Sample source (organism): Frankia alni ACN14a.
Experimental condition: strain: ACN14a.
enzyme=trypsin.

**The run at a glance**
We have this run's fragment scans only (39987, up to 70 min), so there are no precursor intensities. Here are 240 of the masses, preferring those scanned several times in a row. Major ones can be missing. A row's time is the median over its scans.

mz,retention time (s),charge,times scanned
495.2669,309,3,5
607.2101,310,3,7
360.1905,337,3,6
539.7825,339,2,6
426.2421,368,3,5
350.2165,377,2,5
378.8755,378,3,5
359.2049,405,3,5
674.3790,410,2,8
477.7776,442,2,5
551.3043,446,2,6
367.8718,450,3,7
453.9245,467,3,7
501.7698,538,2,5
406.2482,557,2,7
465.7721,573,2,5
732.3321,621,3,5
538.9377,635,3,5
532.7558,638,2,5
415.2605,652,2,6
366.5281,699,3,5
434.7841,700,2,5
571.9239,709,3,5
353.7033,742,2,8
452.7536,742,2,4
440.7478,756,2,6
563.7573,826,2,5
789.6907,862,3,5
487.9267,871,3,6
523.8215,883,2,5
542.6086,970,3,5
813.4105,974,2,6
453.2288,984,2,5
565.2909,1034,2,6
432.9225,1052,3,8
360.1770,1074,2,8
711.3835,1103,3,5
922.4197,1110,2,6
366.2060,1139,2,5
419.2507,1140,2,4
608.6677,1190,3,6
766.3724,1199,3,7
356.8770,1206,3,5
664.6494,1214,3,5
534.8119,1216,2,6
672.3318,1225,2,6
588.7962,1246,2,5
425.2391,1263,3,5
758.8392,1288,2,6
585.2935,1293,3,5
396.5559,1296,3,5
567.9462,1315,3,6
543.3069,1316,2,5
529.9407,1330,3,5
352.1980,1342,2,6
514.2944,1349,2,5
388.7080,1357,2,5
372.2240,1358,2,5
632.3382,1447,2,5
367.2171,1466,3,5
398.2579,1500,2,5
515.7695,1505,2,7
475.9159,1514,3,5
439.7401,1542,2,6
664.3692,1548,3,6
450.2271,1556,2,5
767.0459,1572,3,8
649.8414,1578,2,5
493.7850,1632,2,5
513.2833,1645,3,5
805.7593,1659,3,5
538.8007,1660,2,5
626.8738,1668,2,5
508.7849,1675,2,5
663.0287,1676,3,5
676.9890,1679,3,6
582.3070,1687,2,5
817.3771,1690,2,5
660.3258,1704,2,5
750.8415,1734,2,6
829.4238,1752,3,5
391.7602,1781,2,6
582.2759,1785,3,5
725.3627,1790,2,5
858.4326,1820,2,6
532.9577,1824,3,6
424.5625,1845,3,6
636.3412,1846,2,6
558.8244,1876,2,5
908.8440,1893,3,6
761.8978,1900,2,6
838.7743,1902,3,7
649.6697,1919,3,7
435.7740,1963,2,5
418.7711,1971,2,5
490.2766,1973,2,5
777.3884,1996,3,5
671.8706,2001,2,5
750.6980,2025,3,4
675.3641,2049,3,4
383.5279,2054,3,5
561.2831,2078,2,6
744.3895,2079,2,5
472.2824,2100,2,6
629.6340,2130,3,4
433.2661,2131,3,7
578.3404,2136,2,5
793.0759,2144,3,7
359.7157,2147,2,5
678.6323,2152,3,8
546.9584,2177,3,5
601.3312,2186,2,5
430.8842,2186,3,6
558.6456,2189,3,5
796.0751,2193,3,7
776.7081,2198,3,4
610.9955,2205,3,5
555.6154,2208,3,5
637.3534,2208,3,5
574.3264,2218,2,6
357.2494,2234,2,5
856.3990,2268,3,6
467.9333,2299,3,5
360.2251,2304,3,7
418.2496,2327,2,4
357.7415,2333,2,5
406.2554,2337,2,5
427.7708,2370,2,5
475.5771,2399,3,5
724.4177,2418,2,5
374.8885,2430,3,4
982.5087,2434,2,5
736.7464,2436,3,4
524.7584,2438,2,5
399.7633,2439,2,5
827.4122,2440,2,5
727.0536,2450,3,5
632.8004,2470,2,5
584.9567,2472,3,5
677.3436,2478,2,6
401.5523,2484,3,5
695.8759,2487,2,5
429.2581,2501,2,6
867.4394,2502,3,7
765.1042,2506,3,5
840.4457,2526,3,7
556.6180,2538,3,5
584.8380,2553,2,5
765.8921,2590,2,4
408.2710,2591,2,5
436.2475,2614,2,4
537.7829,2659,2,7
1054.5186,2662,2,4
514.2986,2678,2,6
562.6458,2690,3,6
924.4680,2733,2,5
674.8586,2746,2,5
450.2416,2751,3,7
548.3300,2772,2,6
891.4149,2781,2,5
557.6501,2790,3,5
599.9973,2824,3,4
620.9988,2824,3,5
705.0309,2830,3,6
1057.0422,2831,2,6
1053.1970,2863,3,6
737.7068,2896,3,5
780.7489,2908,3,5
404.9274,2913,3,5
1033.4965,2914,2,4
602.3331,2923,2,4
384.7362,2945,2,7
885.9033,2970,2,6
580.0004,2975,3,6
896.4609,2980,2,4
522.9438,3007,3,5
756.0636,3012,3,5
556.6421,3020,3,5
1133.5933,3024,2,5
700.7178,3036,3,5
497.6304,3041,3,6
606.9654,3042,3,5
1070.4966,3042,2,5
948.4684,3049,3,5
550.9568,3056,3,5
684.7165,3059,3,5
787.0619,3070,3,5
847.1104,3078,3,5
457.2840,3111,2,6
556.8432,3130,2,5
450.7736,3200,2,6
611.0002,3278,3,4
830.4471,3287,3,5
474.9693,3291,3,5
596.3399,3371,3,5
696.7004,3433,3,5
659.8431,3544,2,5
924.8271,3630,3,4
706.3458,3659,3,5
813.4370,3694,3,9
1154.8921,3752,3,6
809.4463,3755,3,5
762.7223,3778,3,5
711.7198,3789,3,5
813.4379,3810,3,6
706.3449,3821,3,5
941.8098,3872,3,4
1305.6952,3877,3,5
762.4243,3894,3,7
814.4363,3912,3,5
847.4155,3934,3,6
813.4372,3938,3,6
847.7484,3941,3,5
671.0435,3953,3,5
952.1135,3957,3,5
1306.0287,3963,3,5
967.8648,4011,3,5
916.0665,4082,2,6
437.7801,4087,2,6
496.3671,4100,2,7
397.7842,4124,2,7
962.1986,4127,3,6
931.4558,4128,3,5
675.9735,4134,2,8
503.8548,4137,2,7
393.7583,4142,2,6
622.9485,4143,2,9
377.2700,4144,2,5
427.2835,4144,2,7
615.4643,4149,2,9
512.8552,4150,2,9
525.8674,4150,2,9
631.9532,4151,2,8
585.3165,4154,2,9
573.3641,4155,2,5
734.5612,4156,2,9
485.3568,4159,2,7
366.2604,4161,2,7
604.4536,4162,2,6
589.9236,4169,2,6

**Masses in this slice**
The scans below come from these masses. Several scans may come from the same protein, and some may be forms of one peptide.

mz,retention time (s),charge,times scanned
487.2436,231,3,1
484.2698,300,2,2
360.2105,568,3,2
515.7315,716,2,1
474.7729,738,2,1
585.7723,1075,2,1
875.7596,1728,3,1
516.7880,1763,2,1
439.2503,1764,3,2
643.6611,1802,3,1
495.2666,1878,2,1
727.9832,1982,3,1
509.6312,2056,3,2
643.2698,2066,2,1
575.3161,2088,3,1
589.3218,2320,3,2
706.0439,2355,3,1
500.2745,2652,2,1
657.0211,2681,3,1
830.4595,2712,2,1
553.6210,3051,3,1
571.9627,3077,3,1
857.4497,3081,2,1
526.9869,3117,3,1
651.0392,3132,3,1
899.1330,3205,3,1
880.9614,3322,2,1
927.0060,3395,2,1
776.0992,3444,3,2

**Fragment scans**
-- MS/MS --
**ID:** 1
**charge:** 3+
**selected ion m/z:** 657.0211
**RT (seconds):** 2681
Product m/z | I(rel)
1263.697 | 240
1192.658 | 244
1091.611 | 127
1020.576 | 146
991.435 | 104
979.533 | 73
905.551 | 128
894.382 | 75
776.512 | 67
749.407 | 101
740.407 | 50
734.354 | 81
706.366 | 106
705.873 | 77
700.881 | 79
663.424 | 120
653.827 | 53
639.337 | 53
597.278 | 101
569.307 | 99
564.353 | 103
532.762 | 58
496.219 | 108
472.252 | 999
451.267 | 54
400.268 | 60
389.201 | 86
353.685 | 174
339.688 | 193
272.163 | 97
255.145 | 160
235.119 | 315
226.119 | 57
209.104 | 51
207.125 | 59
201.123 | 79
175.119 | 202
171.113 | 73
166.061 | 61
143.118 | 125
Best match: VRTDPHATADELVLLYR
Confidence: very strong, 99%
Lower-ranked matches: none found
Source protein: Type III pantothenate kinase (coaX, Q0RB90)
Annotated peaks:
* 175.12 = y1
* 207.13 = internal PH-CO
* 209.10 = internal HA
* 235.12 = internal PH
* 353.69 = b6^2+
* 389.20 = b7^2+
* 451.27 = y3
* 472.25 = b4
* 532.76 = b10^2+
* 564.35 = y4
* 569.31 = b5
* 597.28 = b11^2+
* 653.83 = b12^2+
* 663.42 = y5
* 700.88 = y12^2+
* 706.37 = b6
* 740.41 = y13-H2O^2+
* 749.41 = y13^2+
* 776.51 = y6
* 905.55 = y7
* 1020.58 = y8
* 1091.61 = y9
* 1192.66 = y10
* 1263.70 = y11

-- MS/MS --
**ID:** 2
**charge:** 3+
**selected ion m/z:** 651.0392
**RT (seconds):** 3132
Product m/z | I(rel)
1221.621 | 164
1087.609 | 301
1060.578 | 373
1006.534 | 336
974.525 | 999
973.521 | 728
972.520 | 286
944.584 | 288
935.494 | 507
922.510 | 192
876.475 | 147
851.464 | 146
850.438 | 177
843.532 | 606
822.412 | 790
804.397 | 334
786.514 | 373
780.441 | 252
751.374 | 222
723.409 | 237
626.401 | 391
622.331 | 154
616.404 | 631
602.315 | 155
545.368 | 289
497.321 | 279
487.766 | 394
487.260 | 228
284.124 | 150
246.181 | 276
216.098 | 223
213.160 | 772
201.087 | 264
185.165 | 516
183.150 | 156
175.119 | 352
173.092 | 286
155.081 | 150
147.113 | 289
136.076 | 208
Best match: AELGAHATAIATGGLASLVVK isolated at M+1
Confidence: very strong, 99%
Lower-ranked matches: none found
Source protein: Type III pantothenate kinase (coaX, Q0RB90)
Annotated peaks:
* 147.11 = y1
* 173.09 = a2
* 185.17 = internal LV-CO
* 201.09 = b2
* 213.16 = internal LV
* 216.10 = internal TGG
* 246.18 = y2
* 545.37 = y5
* 602.32 = b14-H2O^2+
* 616.40 = y6
* 751.37 = b8
* 786.51 = y8
* 804.40 = b9-H2O
* 822.41 = b9
* 843.53 = y9
* 935.49 = b10
* 944.58 = y10
* 1006.53 = b11
* 1221.62 = b14

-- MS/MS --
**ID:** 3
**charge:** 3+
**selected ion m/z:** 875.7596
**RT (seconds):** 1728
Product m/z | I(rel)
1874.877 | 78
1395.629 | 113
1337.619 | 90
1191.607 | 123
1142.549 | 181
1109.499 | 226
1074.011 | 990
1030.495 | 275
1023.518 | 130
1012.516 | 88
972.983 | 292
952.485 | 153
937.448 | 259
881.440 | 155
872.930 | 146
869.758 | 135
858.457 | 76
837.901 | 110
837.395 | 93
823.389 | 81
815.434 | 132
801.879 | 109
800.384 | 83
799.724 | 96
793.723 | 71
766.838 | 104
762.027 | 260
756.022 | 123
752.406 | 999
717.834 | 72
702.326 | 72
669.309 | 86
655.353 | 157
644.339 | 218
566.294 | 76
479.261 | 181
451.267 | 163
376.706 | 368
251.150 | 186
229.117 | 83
Best match: IDIHSDAEDRAGGPPAAAEPPSAGAPR
Confidence: very strong, 99%
Lower-ranked matches: none found
Source protein: Transcription termination/antitermination protein NusA (nusA, Q0RDS2)
Annotated peaks:
* 229.12 = b2
* 251.15 = internal IH
* 376.71 = y8^2+
* 451.27 = a4
* 479.26 = b4
* 566.29 = b5
* 655.35 = y7
* 669.31 = b13^2+
* 717.83 = b14^2+
* 752.41 = y8
* 762.03 = y24^3+
* 799.72 = y25^3+
* 801.88 = b16^2+
* 815.43 = y18^2+
* 837.40 = b17^2+
* 837.90 = b17^2+ isotope
* 869.76 = parent-H2O^3+
* 881.44 = y9
* 937.45 = b19^2+
* 952.49 = y10
* 972.98 = y21^2+
* 1023.52 = y11
* 1030.50 = y22^2+
* 1074.01 = y23^2+
* 1142.55 = y24^2+
* 1191.61 = y13
* 1337.62 = b13

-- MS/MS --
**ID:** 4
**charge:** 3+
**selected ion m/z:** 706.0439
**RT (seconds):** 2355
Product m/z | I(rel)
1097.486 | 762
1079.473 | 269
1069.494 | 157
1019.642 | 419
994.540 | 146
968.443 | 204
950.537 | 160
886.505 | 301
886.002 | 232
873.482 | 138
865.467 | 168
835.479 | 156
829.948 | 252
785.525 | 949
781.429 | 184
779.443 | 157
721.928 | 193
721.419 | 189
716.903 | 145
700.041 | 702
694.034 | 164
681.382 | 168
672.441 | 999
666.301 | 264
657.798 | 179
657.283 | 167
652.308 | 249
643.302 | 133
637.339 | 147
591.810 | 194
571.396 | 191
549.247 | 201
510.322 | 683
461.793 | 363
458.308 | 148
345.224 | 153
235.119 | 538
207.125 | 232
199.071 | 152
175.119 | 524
Best match: ESETLDRHEPHLTLIGLR
Confidence: very strong, 99%
Lower-ranked matches: none found
Source protein: Type III pantothenate kinase (coaX, Q0RB90)
Annotated peaks:
* 175.12 = y1
* 199.07 = b2-H2O
* 207.13 = internal PH-CO
* 235.12 = internal PH
* 345.22 = y3
* 458.31 = y4
* 461.79 = y8^2+
* 510.32 = y9^2+
* 549.25 = b9^2+
* 571.40 = y5
* 666.30 = b11^2+
* 672.44 = y6
* 700.04 = parent-H2O^3+
* 721.42 = y12^2+
* 785.53 = y7
* 835.48 = y14^2+
* 886.00 = y15^2+
* 886.51 = y15^2+ isotope
* 968.44 = b8
* 1019.64 = y9
* 1069.49 = a9
* 1079.47 = b9-H2O
* 1097.49 = b9

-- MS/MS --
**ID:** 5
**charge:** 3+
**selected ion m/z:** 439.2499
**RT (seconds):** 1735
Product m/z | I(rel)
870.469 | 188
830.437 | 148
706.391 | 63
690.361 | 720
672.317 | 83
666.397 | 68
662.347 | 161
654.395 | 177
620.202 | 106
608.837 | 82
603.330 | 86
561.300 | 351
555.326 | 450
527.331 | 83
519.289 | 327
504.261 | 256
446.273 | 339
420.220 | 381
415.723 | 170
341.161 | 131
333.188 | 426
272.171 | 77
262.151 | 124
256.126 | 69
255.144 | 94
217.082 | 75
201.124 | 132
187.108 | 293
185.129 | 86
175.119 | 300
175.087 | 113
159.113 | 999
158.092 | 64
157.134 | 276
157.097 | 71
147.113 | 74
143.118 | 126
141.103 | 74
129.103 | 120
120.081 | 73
Best match: VARVEVTDLASR
Confidence: very strong, 99%
Lower-ranked matches: none found
Source protein: Transcription termination/antitermination protein NusA (nusA, Q0RDS2)
Annotated peaks:
* 143.12 = a2
* 158.09 = y1-NH3
* 175.12 = y1
* 262.15 = y2
* 333.19 = y3
* 446.27 = y4
* 519.29 = b10-NH3^2+
* 527.33 = a5
* 555.33 = b5
* 561.30 = y5
* 608.84 = y11^2+
* 654.40 = b6
* 662.35 = y6
* 870.47 = b8

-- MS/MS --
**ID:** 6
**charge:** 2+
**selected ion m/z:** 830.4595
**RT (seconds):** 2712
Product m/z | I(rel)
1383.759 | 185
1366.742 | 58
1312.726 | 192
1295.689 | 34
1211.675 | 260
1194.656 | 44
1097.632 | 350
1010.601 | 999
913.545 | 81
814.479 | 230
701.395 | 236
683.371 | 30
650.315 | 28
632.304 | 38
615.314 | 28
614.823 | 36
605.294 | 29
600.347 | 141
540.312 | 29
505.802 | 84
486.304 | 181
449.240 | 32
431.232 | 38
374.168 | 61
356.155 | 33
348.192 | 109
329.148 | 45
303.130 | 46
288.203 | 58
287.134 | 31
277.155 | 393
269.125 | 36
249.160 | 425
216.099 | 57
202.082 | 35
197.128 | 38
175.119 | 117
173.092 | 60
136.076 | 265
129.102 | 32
Best match: YLATNSPVLTNPTLR
Confidence: very strong, 99%
Lower-ranked matches: none found
Source protein: Secreted FAD-linked oxidase (FRAAL4636, Q0RGV8)
Annotated peaks:
* 136.08 = Imm-Y
* 173.09 = internal AT
* 175.12 = y1
* 197.13 = internal PV
* 202.08 = internal NS
* 216.10 = internal TN
* 249.16 = a2
* 269.13 = internal ATN-H2O
* 277.16 = b2
* 287.13 = internal ATN
* 288.20 = y2
* 303.13 = internal TNS
* 348.19 = b3
* 374.17 = internal ATNS
* 431.23 = b4-H2O
* 449.24 = b4
* 486.30 = y4
* 505.80 = y9^2+
* 540.31 = y10-H2O^2+
* 600.35 = y5
* 632.30 = b6-H2O
* 650.32 = b6
* 701.40 = y6
* 814.48 = y7
* 913.55 = y8
* 1010.60 = y9
* 1097.63 = y10
* 1194.66 = y11-NH3
* 1211.68 = y11
* 1295.69 = y12-NH3
* 1312.73 = y12
* 1366.74 = y13-NH3
* 1383.76 = y13

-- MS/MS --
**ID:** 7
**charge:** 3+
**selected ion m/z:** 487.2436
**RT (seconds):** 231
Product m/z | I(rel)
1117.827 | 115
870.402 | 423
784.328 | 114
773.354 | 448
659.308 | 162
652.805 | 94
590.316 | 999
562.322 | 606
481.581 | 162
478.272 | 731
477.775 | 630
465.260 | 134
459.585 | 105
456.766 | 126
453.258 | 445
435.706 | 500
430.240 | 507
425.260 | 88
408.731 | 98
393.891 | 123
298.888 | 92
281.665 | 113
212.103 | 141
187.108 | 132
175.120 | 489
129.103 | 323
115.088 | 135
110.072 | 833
Best match: RPGAAHPNNDSRPA
Confidence: strong, 90%
Lower-ranked matches: none found
Source protein: Two-compnent system regulatory protein ( two-component system response regulator) (FRAAL2591, Q0RML2)
Annotated peaks:
* 110.07 = Imm-H
* 187.11 = y2
* 212.10 = internal PN
* 425.26 = a5
* 430.24 = y4
* 435.71 = y8^2+
* 453.26 = b5
* 562.32 = a6
* 590.32 = b6
* 659.31 = y6
* 773.35 = y7
* 870.40 = y8

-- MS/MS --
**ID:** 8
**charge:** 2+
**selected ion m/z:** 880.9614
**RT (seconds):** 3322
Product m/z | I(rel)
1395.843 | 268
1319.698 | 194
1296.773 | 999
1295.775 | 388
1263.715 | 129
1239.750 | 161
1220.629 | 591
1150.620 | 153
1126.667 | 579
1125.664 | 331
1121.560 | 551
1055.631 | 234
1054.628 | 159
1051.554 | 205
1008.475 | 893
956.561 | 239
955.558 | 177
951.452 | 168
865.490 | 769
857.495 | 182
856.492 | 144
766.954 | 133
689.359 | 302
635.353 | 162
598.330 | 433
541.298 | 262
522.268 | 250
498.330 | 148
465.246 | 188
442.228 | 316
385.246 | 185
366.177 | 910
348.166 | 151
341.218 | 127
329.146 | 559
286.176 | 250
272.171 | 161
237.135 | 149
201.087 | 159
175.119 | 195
Best match: AEQLVVLGFDSVEQAR
Confidence: very strong, 99%
Lower-ranked matches: none found
Source protein: DUF1269 domain-containing protein (FRAAL0953, Q0RS46)
Annotated peaks:
* 175.12 = y1
* 201.09 = b2
* 329.15 = b3
* 341.22 = internal QLV
* 442.23 = b4
* 541.30 = b5
* 689.36 = y6
* 951.45 = y8
* 1008.48 = y9
* 1121.56 = y10
* 1220.63 = y11
* 1319.70 = y12
Probable co-eluting peptide: IDHVGIAVVSLAEAIPR (2+), giving y2 272.17, b3 366.18, b4 465.25, b5 522.27, b6 635.35, y8 856.49, y9 955.56, y10 1054.63, y11 1125.66, y13 1295.78

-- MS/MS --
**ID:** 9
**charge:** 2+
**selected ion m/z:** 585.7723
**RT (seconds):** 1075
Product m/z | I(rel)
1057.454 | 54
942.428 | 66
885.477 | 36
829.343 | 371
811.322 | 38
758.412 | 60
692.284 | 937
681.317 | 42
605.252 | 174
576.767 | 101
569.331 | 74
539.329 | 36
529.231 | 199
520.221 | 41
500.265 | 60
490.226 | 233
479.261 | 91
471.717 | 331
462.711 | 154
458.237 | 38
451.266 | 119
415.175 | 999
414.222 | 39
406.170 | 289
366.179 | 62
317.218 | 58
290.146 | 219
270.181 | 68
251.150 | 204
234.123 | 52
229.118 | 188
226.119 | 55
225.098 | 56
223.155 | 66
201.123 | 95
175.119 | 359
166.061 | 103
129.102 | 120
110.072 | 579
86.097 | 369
Relative to scan 3, this peptide measures about 1454.73 Da lighter. The peaks in common include scan 3's b2 and b4. Moved by the same mass, divided by the ion's charge: that scan's y24^2+ to 415.18 (y7^2+ here).
Best match: IDIHSDAEDR
Confidence: very strong, 99%
Lower-ranked matches: none found
Source protein: Transcription termination/antitermination protein NusA (nusA, Q0RDS2)
Annotated peaks:
* 86.10 = Imm-L/I
* 110.07 = Imm-H
* 175.12 = y1
* 201.12 = a2
* 223.16 = internal IH-CO
* 225.10 = internal HS
* 229.12 = b2
* 251.15 = internal IH
* 290.15 = y2
* 366.18 = internal DIH
* 406.17 = y7-H2O^2+
* 415.18 = y7^2+
* 451.27 = a4
* 462.71 = y8-H2O^2+
* 471.72 = y8^2+
* 479.26 = b4
* 490.23 = y4
* 520.22 = y9-H2O^2+
* 529.23 = y9^2+
* 576.77 = parent-H2O^2+
* 605.25 = y5
* 681.32 = b6
* 692.28 = y6
* 829.34 = y7
* 942.43 = y8
* 1057.45 = y9

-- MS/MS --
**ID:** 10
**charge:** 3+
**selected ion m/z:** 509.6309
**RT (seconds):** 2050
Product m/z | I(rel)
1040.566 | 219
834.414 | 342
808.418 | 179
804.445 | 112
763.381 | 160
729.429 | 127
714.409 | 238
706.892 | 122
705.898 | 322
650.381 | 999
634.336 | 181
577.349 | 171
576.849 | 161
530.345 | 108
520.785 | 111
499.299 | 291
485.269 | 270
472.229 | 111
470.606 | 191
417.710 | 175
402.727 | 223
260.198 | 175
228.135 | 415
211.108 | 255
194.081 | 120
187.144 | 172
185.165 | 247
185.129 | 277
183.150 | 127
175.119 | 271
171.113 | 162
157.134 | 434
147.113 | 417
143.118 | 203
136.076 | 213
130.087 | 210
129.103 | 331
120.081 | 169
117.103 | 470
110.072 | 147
Best match: VQFGRPIGVNQAIK
Confidence: strong, 90%
Lower-ranked matches: none found
Source protein: Acyl-CoA dehydrogenase (FRAAL3419, Q0RK95)
Annotated peaks:
* 120.08 = Imm-F
* 129.10 = y1-H2O
* 130.09 = y1-NH3
* 147.11 = y1
* 211.11 = b2-NH3
* 228.14 = b2
* 260.20 = y2
* 576.85 = y11^2+
* 577.35 = y11^2+ isotope
* 650.38 = y12^2+
* 705.90 = y13-NH3^2+
* 714.41 = y13^2+
* 729.43 = y7

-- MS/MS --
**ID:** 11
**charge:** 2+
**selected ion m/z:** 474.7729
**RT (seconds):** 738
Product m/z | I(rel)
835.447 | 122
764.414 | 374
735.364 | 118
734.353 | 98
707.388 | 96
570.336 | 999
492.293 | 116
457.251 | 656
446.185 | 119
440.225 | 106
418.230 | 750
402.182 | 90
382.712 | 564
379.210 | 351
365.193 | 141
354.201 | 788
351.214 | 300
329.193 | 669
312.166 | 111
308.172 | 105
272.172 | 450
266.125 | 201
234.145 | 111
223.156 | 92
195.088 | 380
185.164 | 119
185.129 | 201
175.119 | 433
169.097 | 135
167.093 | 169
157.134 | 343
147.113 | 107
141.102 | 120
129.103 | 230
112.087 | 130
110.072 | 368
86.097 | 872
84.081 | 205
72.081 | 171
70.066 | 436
Best match: IAGHLQPGR
Confidence: very strong, 99%
Lower-ranked matches: none found
Source protein: DUF1269 domain-containing protein (FRAAL0953, Q0RS46)
Annotated peaks:
* 70.07 = Imm-P
* 86.10 = Imm-L/I
* 110.07 = Imm-H
* 112.09 = Imm-R-NH3
* 157.13 = a2
* 167.09 = internal GH-CO
* 175.12 = y1
* 185.13 = b2
* 195.09 = internal GH
* 266.13 = internal AGH
* 308.17 = internal GHL
* 312.17 = y3-NH3
* 329.19 = y3
* 351.21 = a4
* 354.20 = y6^2+
* 379.21 = b4
* 382.71 = y7^2+
* 418.23 = y8^2+
* 440.23 = y4-NH3
* 457.25 = y4
* 492.29 = b5
* 570.34 = y5
* 707.39 = y6
* 764.41 = y7
* 835.45 = y8

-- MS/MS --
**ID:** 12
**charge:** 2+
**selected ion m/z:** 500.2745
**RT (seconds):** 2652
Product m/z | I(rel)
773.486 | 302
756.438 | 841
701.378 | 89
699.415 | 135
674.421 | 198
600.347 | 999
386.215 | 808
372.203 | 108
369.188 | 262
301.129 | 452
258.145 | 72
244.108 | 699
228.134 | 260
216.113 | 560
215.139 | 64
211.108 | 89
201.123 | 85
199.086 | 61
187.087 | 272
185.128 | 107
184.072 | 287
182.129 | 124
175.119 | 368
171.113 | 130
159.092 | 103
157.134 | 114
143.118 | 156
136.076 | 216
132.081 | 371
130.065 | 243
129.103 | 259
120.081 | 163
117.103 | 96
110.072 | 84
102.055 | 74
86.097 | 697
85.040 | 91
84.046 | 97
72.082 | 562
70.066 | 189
Best match: GWGVTIPGGR
Confidence: very strong, 99%
Lower-ranked matches: none found
Source protein: Secreted FAD-linked oxidase (FRAAL4636, Q0RGV8)
Annotated peaks:
* 70.07 = Imm-P
* 72.08 = Imm-V
* 86.10 = Imm-L/I
* 159.09 = Imm-W
* 175.12 = y1
* 201.12 = internal VT
* 215.14 = internal TI
* 216.11 = a2
* 244.11 = b2
* 258.15 = internal GVT
* 301.13 = b3
* 369.19 = y4-NH3
* 386.22 = y4
* 600.35 = y6
* 699.42 = y7
* 756.44 = y8

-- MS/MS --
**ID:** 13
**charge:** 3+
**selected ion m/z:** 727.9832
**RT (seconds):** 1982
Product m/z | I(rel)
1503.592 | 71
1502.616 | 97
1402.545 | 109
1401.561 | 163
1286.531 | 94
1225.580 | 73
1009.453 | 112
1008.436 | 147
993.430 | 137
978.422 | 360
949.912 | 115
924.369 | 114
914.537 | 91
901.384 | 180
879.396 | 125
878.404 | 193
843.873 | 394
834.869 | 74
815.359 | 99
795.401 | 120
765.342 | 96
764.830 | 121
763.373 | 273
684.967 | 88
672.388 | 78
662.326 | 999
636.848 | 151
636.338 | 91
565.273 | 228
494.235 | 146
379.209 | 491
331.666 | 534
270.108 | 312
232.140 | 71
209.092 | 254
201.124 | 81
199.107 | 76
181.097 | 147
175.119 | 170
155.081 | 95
Best match: EPGPDGTSREYDDTPADFGR
Confidence: very strong, 99%
Lower-ranked matches: none found
Source protein: Transcription termination/antitermination protein NusA (nusA, Q0RDS2)
Annotated peaks:
* 155.08 = internal PG
* 175.12 = y1
* 199.11 = a2
* 209.09 = b2-H2O
* 232.14 = y2
* 270.11 = internal GPD
* 331.67 = y6^2+
* 379.21 = y3
* 494.24 = y4
* 565.27 = y5
* 662.33 = y6
* 684.97 = y19^3+
* 763.37 = y7
* 764.83 = y13^2+
* 815.36 = y14^2+
* 834.87 = y15-H2O^2+
* 843.87 = y15^2+
* 878.40 = y8
* 879.40 = b9-H2O
* 901.38 = y16^2+
* 949.91 = y17^2+
* 978.42 = y18^2+
* 993.43 = y9
* 1008.44 = b10-H2O
* 1286.53 = b12-H2O
* 1401.56 = b13-H2O
* 1402.55 = b13-NH3
* 1502.62 = b14-H2O
* 1503.59 = b14-NH3

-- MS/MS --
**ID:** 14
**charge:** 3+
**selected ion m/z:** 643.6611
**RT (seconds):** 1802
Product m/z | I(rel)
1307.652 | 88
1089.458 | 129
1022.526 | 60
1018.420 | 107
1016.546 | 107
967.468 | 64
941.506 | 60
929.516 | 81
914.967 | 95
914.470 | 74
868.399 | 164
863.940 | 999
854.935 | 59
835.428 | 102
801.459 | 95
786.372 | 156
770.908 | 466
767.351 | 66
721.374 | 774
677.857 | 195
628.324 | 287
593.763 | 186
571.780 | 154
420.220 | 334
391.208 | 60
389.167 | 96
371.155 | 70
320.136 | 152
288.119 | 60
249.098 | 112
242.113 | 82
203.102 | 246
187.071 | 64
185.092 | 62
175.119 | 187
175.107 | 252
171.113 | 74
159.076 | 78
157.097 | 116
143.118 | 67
Best match: TTGEVSVLAREPGPDGTSR
Confidence: very strong, 99%
Lower-ranked matches: none found
Source protein: Transcription termination/antitermination protein NusA (nusA, Q0RDS2)
Annotated peaks:
* 159.08 = internal TG
* 175.11 = a2
* 175.12 = y1
* 185.09 = b2-H2O
* 187.07 = internal GE
* 203.10 = b2
* 242.11 = b3-H2O
* 288.12 = internal TGE
* 371.16 = b4-H2O
* 389.17 = b4
* 420.22 = y4
* 571.78 = y11^2+
* 628.32 = y12^2+
* 677.86 = y13^2+
* 721.37 = y14^2+
* 770.91 = y15^2+
* 786.37 = y8
* 835.43 = y16^2+
* 854.94 = y17-H2O^2+
* 863.94 = y17^2+
* 914.47 = y18^2+
* 914.97 = y18^2+ isotope

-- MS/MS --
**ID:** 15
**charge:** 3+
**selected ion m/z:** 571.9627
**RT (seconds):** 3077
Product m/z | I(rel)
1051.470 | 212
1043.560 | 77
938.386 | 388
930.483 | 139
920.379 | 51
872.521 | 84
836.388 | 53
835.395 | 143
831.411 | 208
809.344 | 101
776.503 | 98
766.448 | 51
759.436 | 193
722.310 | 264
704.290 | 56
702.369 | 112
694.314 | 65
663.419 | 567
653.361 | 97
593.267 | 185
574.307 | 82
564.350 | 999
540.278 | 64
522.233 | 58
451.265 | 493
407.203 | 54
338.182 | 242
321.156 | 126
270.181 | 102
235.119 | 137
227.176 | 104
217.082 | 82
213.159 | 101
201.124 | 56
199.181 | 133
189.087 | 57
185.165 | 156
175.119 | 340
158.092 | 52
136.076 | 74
Relative to scan 1, the neutral mass is about 255.18 Da lighter. The peaks in common include that scan's y1, y3, y4, y5 and y6. Shifted by that mass: scan 1's b4 to 217.08 (b2 here).
Best match: TDPHATADELVLLYR
Confidence: very strong, 98%
Lower-ranked matches: none found
Source protein: Type III pantothenate kinase (coaX, Q0RB90)
Annotated peaks:
* 136.08 = Imm-Y
* 158.09 = y1-NH3
* 175.12 = y1
* 185.17 = internal LV-CO
* 189.09 = a2
* 199.18 = internal LL-CO
* 213.16 = internal LV
* 217.08 = b2
* 227.18 = internal LL
* 235.12 = internal PH
* 321.16 = y2-NH3
* 338.18 = y2
* 407.20 = internal PHAT
* 451.27 = y3
* 522.23 = b5
* 564.35 = y4
* 593.27 = internal PHATAD
* 663.42 = y5
* 694.31 = b7
* 776.50 = y6
* 809.34 = b8
* 920.38 = b9-H2O
* 938.39 = b9
* 1051.47 = b10
Probable co-eluting peptide: QAGTSLLLVEQYVHR (3+), giving y4 574.31, y5 702.37, y6 831.41, y7 930.48, y8 1043.56

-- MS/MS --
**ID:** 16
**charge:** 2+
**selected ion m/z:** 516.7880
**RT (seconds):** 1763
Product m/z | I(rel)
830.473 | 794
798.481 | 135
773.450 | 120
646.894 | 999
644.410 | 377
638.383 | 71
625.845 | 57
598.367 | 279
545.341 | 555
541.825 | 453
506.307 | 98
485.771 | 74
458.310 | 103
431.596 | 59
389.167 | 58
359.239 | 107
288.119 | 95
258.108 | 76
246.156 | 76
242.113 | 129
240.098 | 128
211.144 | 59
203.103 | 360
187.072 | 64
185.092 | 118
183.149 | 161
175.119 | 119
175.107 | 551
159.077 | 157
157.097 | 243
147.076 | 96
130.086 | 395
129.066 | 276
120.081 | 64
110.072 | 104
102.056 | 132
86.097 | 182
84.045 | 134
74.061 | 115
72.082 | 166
Against scan 14, the neutral mass is about 896.40 Da lighter. The peaks in common include that scan's b2, b4 and y1.
Best match: TTGEVSVLAR
Confidence: very strong, 99%
Lower-ranked matches: none found
Source protein: Transcription termination/antitermination protein NusA (nusA, Q0RDS2)
Annotated peaks:
* 72.08 = Imm-V
* 74.06 = a1
* 84.05 = Imm-E-H2O
* 86.10 = Imm-L/I
* 102.06 = Imm-E
* 159.08 = internal TG
* 175.11 = a2
* 175.12 = y1
* 185.09 = b2-H2O
* 187.07 = internal GE
* 203.10 = b2
* 242.11 = b3-H2O
* 246.16 = y2
* 288.12 = internal TGE
* 359.24 = y3
* 389.17 = b4
* 458.31 = y4
* 545.34 = y5
* 644.41 = y6
* 773.45 = y7
* 830.47 = y8

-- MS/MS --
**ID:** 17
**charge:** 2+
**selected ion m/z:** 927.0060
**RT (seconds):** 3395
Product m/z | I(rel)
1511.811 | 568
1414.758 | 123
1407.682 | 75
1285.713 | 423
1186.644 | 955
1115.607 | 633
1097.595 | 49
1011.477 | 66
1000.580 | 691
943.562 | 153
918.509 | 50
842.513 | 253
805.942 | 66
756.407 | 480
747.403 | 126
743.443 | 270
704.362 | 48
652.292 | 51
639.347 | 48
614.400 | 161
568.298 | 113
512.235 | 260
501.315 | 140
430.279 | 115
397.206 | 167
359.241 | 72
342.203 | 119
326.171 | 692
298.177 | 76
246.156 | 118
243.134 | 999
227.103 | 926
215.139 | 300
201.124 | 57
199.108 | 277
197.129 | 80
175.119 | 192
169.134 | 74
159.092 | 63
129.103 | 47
Best match: LEVPEVADGTVELAAIAR
Confidence: very strong, 99%
Lower-ranked matches: none found
Source protein: Transcription termination/antitermination protein NusA (nusA, Q0RDS2)
Annotated peaks:
* 169.13 = internal VP-CO
* 175.12 = y1
* 197.13 = internal VP
* 199.11 = internal PE-CO
* 201.12 = internal TV
* 215.14 = a2
* 227.10 = internal PE
* 243.13 = b2
* 246.16 = y2
* 326.17 = internal EVP
* 342.20 = b3
* 359.24 = y3
* 397.21 = internal PEVA
* 430.28 = y4
* 501.32 = y5
* 512.24 = internal PEVAD
* 568.30 = b5
* 614.40 = y6
* 743.44 = y7
* 747.40 = y15-H2O^2+
* 756.41 = y15^2+
* 805.94 = y16^2+
* 842.51 = y8
* 943.56 = y9
* 1000.58 = y10
* 1097.60 = y11-H2O
* 1115.61 = y11
* 1186.64 = y12
* 1285.71 = y13
* 1414.76 = y14
* 1511.81 = y15

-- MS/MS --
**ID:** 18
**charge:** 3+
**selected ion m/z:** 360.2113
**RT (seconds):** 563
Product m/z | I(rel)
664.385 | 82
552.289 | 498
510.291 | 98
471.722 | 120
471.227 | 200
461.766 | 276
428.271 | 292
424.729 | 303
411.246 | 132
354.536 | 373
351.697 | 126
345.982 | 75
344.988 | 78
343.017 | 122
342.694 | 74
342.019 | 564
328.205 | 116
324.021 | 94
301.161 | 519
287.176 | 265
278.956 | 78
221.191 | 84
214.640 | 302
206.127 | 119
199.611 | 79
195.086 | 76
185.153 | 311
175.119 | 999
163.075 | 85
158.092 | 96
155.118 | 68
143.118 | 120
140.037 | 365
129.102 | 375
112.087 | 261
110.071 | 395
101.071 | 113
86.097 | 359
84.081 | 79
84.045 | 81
Best match: RSGPPGVPRR
Confidence: very strong, 99%
Lower-ranked matches: none found
Source protein: Transcription termination/antitermination protein NusA (nusA, Q0RDS2)
Annotated peaks:
* 112.09 = Imm-R-NH3
* 158.09 = y1-NH3
* 175.12 = y1
* 199.61 = b4^2+
* 206.13 = y3-NH3^2+
* 214.64 = y3^2+
* 301.16 = b3
* 354.54 = parent-NH3^3+
* 411.25 = y3-NH3
* 428.27 = y3
* 461.77 = y9^2+
* 552.29 = b6
* 664.39 = y6-NH3

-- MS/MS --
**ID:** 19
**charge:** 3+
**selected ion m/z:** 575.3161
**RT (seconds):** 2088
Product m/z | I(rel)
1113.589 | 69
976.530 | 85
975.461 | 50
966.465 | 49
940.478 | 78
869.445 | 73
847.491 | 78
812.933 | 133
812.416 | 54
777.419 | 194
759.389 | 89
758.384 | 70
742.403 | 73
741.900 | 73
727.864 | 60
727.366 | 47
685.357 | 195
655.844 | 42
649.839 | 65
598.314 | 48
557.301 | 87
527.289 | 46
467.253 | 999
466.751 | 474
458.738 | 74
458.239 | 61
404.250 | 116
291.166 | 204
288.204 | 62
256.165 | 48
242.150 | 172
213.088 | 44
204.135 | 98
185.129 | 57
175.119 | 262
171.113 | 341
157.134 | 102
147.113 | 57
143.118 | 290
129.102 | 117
Best match: VAALAGQHETASAILSGK
Confidence: very strong, 99%
Lower-ranked matches: none found
Source protein: Acyl-CoA dehydrogenase (FRAAL3419, Q0RK95)
Annotated peaks:
* 129.10 = y1-H2O
* 143.12 = a2
* 147.11 = y1
* 157.13 = internal AL-CO
* 171.11 = b2
* 185.13 = internal AL
* 204.14 = y2
* 242.15 = b3
* 256.17 = internal AAL
* 291.17 = y3
* 404.25 = y4
* 557.30 = y11^2+
* 649.84 = y13^2+
* 685.36 = y14^2+
* 741.90 = y15^2+
* 742.40 = y15^2+ isotope
* 777.42 = y16^2+
* 812.93 = y17^2+
* 847.49 = y9
* 976.53 = y10
* 1113.59 = y11

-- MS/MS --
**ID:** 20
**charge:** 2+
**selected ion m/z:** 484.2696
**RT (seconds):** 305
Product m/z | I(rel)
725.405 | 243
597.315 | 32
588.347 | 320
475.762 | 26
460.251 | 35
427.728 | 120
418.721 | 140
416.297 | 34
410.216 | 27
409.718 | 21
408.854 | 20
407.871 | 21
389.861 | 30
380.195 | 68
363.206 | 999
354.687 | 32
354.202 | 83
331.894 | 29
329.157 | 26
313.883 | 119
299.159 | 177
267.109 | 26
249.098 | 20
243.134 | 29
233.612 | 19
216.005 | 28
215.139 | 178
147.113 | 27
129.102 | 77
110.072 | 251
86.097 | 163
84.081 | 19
Best match: LEHGDRIK
Confidence: very strong, 99%
Lower-ranked matches: none found
Source protein: Transcription termination/antitermination protein NusA (nusA, Q0RDS2)
Annotated peaks:
* 84.08 = Imm-K-NH3
* 86.10 = Imm-L/I
* 110.07 = Imm-H
* 129.10 = y1-H2O
* 147.11 = y1
* 215.14 = a2
* 243.13 = b2
* 249.10 = internal EH-H2O
* 267.11 = internal EH
* 329.16 = internal GDR
* 354.20 = y6-H2O^2+
* 363.21 = y6^2+
* 380.20 = b3
* 416.30 = y3
* 418.72 = y7-H2O^2+
* 427.73 = y7^2+
* 475.76 = parent-NH3^2+
* 588.35 = y5
* 725.41 = y6

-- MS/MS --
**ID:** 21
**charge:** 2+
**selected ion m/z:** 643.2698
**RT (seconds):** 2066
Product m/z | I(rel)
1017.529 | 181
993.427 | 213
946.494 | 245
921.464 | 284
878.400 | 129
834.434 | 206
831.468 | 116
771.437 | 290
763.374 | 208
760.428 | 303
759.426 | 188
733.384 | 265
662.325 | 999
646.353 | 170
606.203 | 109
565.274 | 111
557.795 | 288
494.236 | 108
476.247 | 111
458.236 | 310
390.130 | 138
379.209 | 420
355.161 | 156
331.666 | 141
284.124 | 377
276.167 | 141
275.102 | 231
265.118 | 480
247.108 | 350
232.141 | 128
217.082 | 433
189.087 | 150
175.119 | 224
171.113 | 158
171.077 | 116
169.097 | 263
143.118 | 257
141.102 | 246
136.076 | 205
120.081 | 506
Relative to scan 13, the neutral mass is about 896.40 Da lighter. Recurring here: that scan's y3, y4, y5, y6, y6^2+, y7, y8 and y9.
Best match: EYDDTPADFGR
Confidence: very strong, 99%
Lower-ranked matches: none found
Source protein: Transcription termination/antitermination protein NusA (nusA, Q0RDS2)
Annotated peaks:
* 120.08 = Imm-F
* 136.08 = Imm-Y
* 141.10 = internal PA-CO
* 169.10 = internal PA
* 175.12 = y1
* 232.14 = y2
* 265.12 = a2
* 275.10 = b2-H2O
* 284.12 = internal PAD
* 331.67 = y6^2+
* 379.21 = y3
* 390.13 = b3-H2O
* 494.24 = y4
* 565.27 = y5
* 606.20 = b5-H2O
* 662.33 = y6
* 763.37 = y7
* 878.40 = y8
* 993.43 = y9
Probable co-eluting peptide: TDFSTSGLAETR (2+), giving b2 217.08, y2 276.17, y4 476.25, y6 646.35, y7 733.38, y8 834.43, y9 921.46

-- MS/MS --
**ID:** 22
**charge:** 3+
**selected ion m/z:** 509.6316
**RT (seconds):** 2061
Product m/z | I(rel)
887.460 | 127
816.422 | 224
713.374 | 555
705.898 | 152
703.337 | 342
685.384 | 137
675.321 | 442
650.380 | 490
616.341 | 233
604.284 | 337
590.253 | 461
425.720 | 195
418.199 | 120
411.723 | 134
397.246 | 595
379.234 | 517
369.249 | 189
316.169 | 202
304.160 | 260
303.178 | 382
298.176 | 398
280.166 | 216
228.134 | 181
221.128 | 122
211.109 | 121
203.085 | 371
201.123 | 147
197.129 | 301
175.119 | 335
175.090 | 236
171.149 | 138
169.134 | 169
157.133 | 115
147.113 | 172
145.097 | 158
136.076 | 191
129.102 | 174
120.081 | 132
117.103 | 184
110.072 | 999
Same precursor as scan 10 and at about the same time. Shared peaks include that scan's b2, y1 and y12^2+.
Best match: VQFGRPIGVNQAIK
Confidence: weak, 60%
Lower-ranked matches: none found
Source protein: Acyl-CoA dehydrogenase (FRAAL3419, Q0RK95), if the peptide is right
Annotated peaks:
* 120.08 = Imm-F
* 129.10 = y1-H2O
* 147.11 = y1
* 211.11 = b2-NH3
* 228.13 = b2
* 650.38 = y12^2+
* 685.38 = b6
* 705.90 = y13-NH3^2+
Probable co-eluting peptide: WRDALAHAWDAGR (3+), giving y1 175.12, y3 303.18, y5 604.28, y6 675.32, b6 713.37

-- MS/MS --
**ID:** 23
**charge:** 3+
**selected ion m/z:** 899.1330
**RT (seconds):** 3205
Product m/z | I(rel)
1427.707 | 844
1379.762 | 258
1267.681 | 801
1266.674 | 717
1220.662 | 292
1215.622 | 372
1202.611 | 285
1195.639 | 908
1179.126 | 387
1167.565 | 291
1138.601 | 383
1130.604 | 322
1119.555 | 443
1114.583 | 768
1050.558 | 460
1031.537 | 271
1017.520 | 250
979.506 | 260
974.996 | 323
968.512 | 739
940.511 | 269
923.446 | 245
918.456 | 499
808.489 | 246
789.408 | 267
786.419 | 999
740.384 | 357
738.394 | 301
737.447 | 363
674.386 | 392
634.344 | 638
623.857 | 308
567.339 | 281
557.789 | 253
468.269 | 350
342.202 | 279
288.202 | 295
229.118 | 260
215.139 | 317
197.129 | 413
Best match: no confident match

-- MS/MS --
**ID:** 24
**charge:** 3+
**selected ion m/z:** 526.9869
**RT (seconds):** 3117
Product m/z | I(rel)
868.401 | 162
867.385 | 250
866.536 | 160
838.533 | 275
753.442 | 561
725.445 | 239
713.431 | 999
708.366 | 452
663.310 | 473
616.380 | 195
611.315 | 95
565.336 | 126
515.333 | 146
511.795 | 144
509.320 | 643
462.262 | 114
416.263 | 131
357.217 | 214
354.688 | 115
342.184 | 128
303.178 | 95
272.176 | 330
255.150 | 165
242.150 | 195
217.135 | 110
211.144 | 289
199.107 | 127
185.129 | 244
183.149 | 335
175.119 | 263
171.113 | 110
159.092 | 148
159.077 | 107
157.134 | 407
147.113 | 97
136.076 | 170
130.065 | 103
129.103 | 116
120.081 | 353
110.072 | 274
Best match: RVVPGPFLPTVLGAR
Confidence: very strong, 99%
Lower-ranked matches: none found
Source protein: Acyl-CoA dehydrogenase (FRAAL3419, Q0RK95)
Annotated peaks:
* 120.08 = b2-NH3^2+
* 175.12 = y1
* 242.15 = internal LGA
* 303.18 = y3
* 357.22 = y7^2+
* 416.26 = y4
* 509.32 = b5
* 515.33 = y5
* 616.38 = y6
* 713.43 = y7
* 725.45 = a7
* 753.44 = b7

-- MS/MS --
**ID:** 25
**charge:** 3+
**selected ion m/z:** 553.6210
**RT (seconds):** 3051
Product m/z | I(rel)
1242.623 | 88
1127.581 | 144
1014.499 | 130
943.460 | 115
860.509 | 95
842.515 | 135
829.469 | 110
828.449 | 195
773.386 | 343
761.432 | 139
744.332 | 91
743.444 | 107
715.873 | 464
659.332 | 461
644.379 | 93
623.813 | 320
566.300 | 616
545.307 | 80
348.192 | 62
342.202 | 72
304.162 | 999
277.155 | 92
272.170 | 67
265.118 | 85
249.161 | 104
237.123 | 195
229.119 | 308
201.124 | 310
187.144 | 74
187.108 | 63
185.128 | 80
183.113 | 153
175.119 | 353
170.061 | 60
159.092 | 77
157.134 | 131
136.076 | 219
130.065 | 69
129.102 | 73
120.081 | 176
Best match: LDLADGTLVWRDER
Confidence: very strong, 99%
Lower-ranked matches: none found
Source protein: DUF1269 domain-containing protein (FRAAL0953, Q0RS46)
Annotated peaks:
* 157.13 = internal LA-CO
* 159.09 = Imm-W
* 175.12 = y1
* 185.13 = internal LA
* 201.12 = a2
* 229.12 = b2
* 304.16 = y2
* 342.20 = b3
* 566.30 = y9^2+
* 623.81 = y10^2+
* 659.33 = y11^2+
* 715.87 = y12^2+
* 773.39 = y13^2+

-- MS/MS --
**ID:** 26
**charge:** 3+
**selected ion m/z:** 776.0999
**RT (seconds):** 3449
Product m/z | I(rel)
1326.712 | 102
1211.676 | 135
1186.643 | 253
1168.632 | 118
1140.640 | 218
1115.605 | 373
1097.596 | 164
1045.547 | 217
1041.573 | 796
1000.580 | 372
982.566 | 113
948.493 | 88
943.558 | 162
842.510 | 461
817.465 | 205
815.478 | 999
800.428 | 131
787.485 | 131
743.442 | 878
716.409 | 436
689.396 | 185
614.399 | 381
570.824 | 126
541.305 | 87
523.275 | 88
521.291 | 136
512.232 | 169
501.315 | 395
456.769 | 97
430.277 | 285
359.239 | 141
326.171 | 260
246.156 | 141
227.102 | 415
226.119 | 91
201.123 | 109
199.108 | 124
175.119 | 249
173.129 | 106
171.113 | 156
Compared with scan 17, the neutral mass is about 473.28 Da heavier. The peaks in common include that scan's y5, y6, y7, y8, y9, y10, y11 and y12. Moved by the same mass: that scan's b2 to 716.41 (b6 here), b3 to 815.48 (b7 here), b5 to 1041.57 (b9 here).
Best match: GLFRLEVPEVADGTVELAAIAR
Confidence: very strong, 99%
Lower-ranked matches: none found
Source protein: Transcription termination/antitermination protein NusA (nusA, Q0RDS2)
Annotated peaks:
* 171.11 = b2
* 173.13 = internal TV-CO
* 175.12 = y1
* 199.11 = internal PE-CO
* 201.12 = internal TV
* 227.10 = internal PE
* 246.16 = y2
* 326.17 = internal EVP
* 359.24 = y3
* 430.28 = y4
* 456.77 = b8^2+
* 501.32 = y5
* 512.23 = internal PEVAD
* 521.29 = b9^2+
* 570.82 = b10^2+
* 614.40 = y6
* 716.41 = b6
* 743.44 = y7
* 787.49 = a7
* 815.48 = b7
* 842.51 = y8
* 943.56 = y9
* 982.57 = y10-H2O
* 1000.58 = y10
* 1041.57 = b9
* 1097.60 = y11-H2O
* 1115.61 = y11
* 1140.64 = b10
* 1168.63 = y12-H2O
* 1186.64 = y12
* 1211.68 = b11
* 1326.71 = b12

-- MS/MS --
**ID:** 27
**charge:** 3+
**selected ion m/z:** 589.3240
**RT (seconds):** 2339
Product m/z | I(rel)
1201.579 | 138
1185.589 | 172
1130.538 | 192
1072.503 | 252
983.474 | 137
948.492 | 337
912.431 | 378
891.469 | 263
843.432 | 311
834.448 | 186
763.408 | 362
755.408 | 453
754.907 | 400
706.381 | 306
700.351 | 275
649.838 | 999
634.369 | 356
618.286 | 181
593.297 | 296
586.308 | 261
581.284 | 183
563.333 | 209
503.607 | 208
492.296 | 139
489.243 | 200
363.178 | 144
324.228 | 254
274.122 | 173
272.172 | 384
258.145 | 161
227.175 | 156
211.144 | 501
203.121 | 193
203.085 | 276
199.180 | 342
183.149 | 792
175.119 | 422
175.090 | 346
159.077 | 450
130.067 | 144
Best match: TGVPILIDNPKEAGADR
Confidence: strong, 90%
Lower-ranked matches: none found
Source protein: Type III pantothenate kinase (coaX, Q0RB90)
Annotated peaks:
* 159.08 = b2
* 175.12 = y1
* 258.15 = b3
* 324.23 = internal PIL
* 489.24 = y5
* 503.61 = y14^3+
* 593.30 = y11^2+
* 618.29 = y6
* 649.84 = y12^2+
* 706.38 = y13^2+
* 754.91 = y14^2+
* 755.41 = y14^2+ isotope
* 843.43 = y8
* 1072.50 = y10
* 1185.59 = y11
Probable co-eluting peptide: MAAPGHAFAPDNPWQR (3+), giving b2 203.09, b3 274.12, y4 586.31, y5 700.35, y7 912.43, y8 983.47, y9 1130.54, y10 1201.58

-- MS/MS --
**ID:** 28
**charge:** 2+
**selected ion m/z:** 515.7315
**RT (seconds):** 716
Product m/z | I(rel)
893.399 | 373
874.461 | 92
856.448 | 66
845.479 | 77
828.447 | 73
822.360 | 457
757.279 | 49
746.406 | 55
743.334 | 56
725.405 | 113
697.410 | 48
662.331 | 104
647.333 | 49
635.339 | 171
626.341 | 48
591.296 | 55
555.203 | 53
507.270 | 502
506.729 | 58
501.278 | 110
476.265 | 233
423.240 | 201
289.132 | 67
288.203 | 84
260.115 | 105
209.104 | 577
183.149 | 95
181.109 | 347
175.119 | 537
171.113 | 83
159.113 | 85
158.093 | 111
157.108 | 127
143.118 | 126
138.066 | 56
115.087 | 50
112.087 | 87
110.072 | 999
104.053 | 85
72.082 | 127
Best match: HAC[Carbamidomethyl]ADMAVR
Confidence: very strong, 99%
Lower-ranked matches: none found
Source protein: Acyl-CoA dehydrogenase (FRAAL3419, Q0RK95)
Annotated peaks:
* 72.08 = Imm-V
* 104.05 = Imm-M
* 110.07 = Imm-H
* 112.09 = Imm-R-NH3
* 143.12 = internal AV-CO
* 157.11 = y1-H2O
* 158.09 = y1-NH3
* 171.11 = internal AV
* 175.12 = y1
* 181.11 = a2
* 209.10 = b2
* 476.27 = y4
* 506.73 = parent-H2O^2+
* 555.20 = b5
* 591.30 = y5
* 662.33 = y6
* 757.28 = b7
* 822.36 = y7
* 893.40 = y8

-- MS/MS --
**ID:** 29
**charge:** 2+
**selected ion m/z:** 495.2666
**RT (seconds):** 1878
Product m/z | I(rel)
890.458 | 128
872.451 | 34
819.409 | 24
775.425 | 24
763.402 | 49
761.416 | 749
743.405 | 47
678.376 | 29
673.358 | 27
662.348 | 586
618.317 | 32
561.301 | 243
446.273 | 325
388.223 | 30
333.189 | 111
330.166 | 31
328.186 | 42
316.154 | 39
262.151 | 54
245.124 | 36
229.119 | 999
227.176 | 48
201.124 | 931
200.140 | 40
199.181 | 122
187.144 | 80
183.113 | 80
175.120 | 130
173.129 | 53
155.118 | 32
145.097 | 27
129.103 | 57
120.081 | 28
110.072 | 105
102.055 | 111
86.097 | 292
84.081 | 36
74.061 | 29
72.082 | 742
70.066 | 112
Against scan 5, the neutral mass is about 326.21 Da lighter. Shared peaks include scan 5's y1, y2, y3, y4, y5 and y6. Shifted by that mass: scan 5's b5 to 229.12 (b2 here), b6 to 328.19 (b3 here).
Best match: VEVTDLASR
Confidence: very strong, 99%
Lower-ranked matches: none found
Source protein: Transcription termination/antitermination protein NusA (nusA, Q0RDS2)
Annotated peaks:
* 72.08 = Imm-V
* 74.06 = Imm-T
* 86.10 = Imm-L/I
* 102.06 = Imm-E
* 175.12 = y1
* 201.12 = a2
* 229.12 = b2
* 245.12 = y2-NH3
* 262.15 = y2
* 328.19 = b3
* 330.17 = internal EVT
* 333.19 = y3
* 446.27 = y4
* 561.30 = y5
* 662.35 = y6
* 743.41 = y7-H2O
* 761.42 = y7
* 872.45 = y8-H2O
* 890.46 = y8

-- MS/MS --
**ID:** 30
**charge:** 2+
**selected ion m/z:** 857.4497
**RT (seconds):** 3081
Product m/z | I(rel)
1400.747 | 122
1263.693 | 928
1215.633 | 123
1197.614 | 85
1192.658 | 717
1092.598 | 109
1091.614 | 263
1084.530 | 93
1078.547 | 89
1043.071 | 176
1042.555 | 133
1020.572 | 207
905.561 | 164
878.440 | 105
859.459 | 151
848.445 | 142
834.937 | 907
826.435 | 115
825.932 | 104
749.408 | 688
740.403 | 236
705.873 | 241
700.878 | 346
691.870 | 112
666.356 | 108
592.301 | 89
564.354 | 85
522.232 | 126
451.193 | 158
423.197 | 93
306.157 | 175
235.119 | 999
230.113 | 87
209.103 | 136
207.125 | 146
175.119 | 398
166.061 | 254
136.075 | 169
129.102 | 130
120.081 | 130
Same neutral mass as scan 15, at another charge and at about the same time. Shared peaks include that scan's b5, y1 and y4.
Best match: TDPHATADELVLLYR
Confidence: strong, 90%
Lower-ranked matches: none found
Source protein: Type III pantothenate kinase (coaX, Q0RB90)
Annotated peaks:
* 136.08 = Imm-Y
* 175.12 = y1
* 207.13 = internal PH-CO
* 209.10 = internal HA
* 235.12 = internal PH
* 306.16 = internal PHA
* 423.20 = a4
* 451.19 = b4
* 522.23 = b5
* 564.35 = y4
* 691.87 = y12-H2O^2+
* 700.88 = y12^2+
* 740.40 = y13-H2O^2+
* 749.41 = y13^2+
* 848.45 = parent-H2O^2+
* 1020.57 = y8
* 1091.61 = y9
* 1192.66 = y10
* 1263.69 = y11
* 1400.75 = y12

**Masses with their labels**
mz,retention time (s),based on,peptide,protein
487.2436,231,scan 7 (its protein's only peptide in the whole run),RPGAAHPNNDSRPA,Two-compnent system regulatory protein ( two-component system response regulator) (Q0RML2) (rests on one peptide)
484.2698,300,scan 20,LEHGDRIK,nusA
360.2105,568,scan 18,RSGPPGVPRR,nusA
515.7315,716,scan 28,HAC[Carbamidomethyl]ADMAVR,Acyl-CoA dehydrogenase (Q0RK95)
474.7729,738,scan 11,IAGHLQPGR,DUF1269 domain-containing protein (Q0RS46)
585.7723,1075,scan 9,IDIHSDAEDR,nusA
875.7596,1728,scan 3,IDIHSDAEDRAGGPPAAAEPPSAGAPR,nusA
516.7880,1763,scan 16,TTGEVSVLAR,nusA
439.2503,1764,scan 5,VARVEVTDLASR,nusA
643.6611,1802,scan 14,TTGEVSVLAREPGPDGTSR,nusA
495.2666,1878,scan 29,VEVTDLASR,nusA
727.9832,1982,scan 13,EPGPDGTSREYDDTPADFGR,nusA
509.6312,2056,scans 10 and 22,VQFGRPIGVNQAIK,Acyl-CoA dehydrogenase (Q0RK95)
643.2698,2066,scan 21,EYDDTPADFGR,nusA
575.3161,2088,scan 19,VAALAGQHETASAILSGK,Acyl-CoA dehydrogenase (Q0RK95)
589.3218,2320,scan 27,TGVPILIDNPKEAGADR,coaX
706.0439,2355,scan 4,ESETLDRHEPHLTLIGLR,coaX
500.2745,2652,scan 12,GWGVTIPGGR,Secreted FAD-linked oxidase (Q0RGV8)
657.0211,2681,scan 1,VRTDPHATADELVLLYR,coaX
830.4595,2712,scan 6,YLATNSPVLTNPTLR,Secreted FAD-linked oxidase (Q0RGV8)
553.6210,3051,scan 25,LDLADGTLVWRDER,DUF1269 domain-containing protein (Q0RS46)
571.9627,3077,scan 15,TDPHATADELVLLYR,coaX
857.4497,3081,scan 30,TDPHATADELVLLYR,coaX
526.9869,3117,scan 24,RVVPGPFLPTVLGAR,Acyl-CoA dehydrogenase (Q0RK95)
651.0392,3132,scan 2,AELGAHATAIATGGLASLVVK isolated at M+1,coaX
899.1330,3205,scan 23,unknown,-
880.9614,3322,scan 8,AEQLVVLGFDSVEQAR,DUF1269 domain-containing protein (Q0RS46)
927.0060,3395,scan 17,LEVPEVADGTVELAAIAR,nusA
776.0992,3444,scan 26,GLFRLEVPEVADGTVELAAIAR,nusA

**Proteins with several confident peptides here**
- Scans 1, 2, 4, 15, 27 and 30: 5 peptides of Type III pantothenate kinase (coaX, Q0RB90). These scans cover residues 28-44, 90-106 and 205-243 of its 250 residues.
- Scans 3, 5, 9, 13, 14, 16, 17, 18, 20, 21, 26 and 29: 12 peptides of Transcription termination/antitermination protein NusA (nusA, Q0RDS2). These scans cover residues 51-80, 152-159, 186-207, 272-283 and 316-352 of its 365 residues.
- Scans 6 and 12: 2 peptides of Secreted FAD-linked oxidase (FRAAL4636, Q0RGV8). These scans cover residues 141-150 and 367-381 of its 543 residues.
- Scans 8, 11 and 25: 3 peptides of DUF1269 domain-containing protein (FRAAL0953, Q0RS46). These scans cover residues 2-17, 32-45 and 108-116 of its 166 residues.
- Scans 10, 19, 24 and 28: 4 peptides of Acyl-CoA dehydrogenase (FRAAL3419, Q0RK95). These scans cover residues 81-113 and 234-256 of its 346 residues. Scan 22 may belong here too.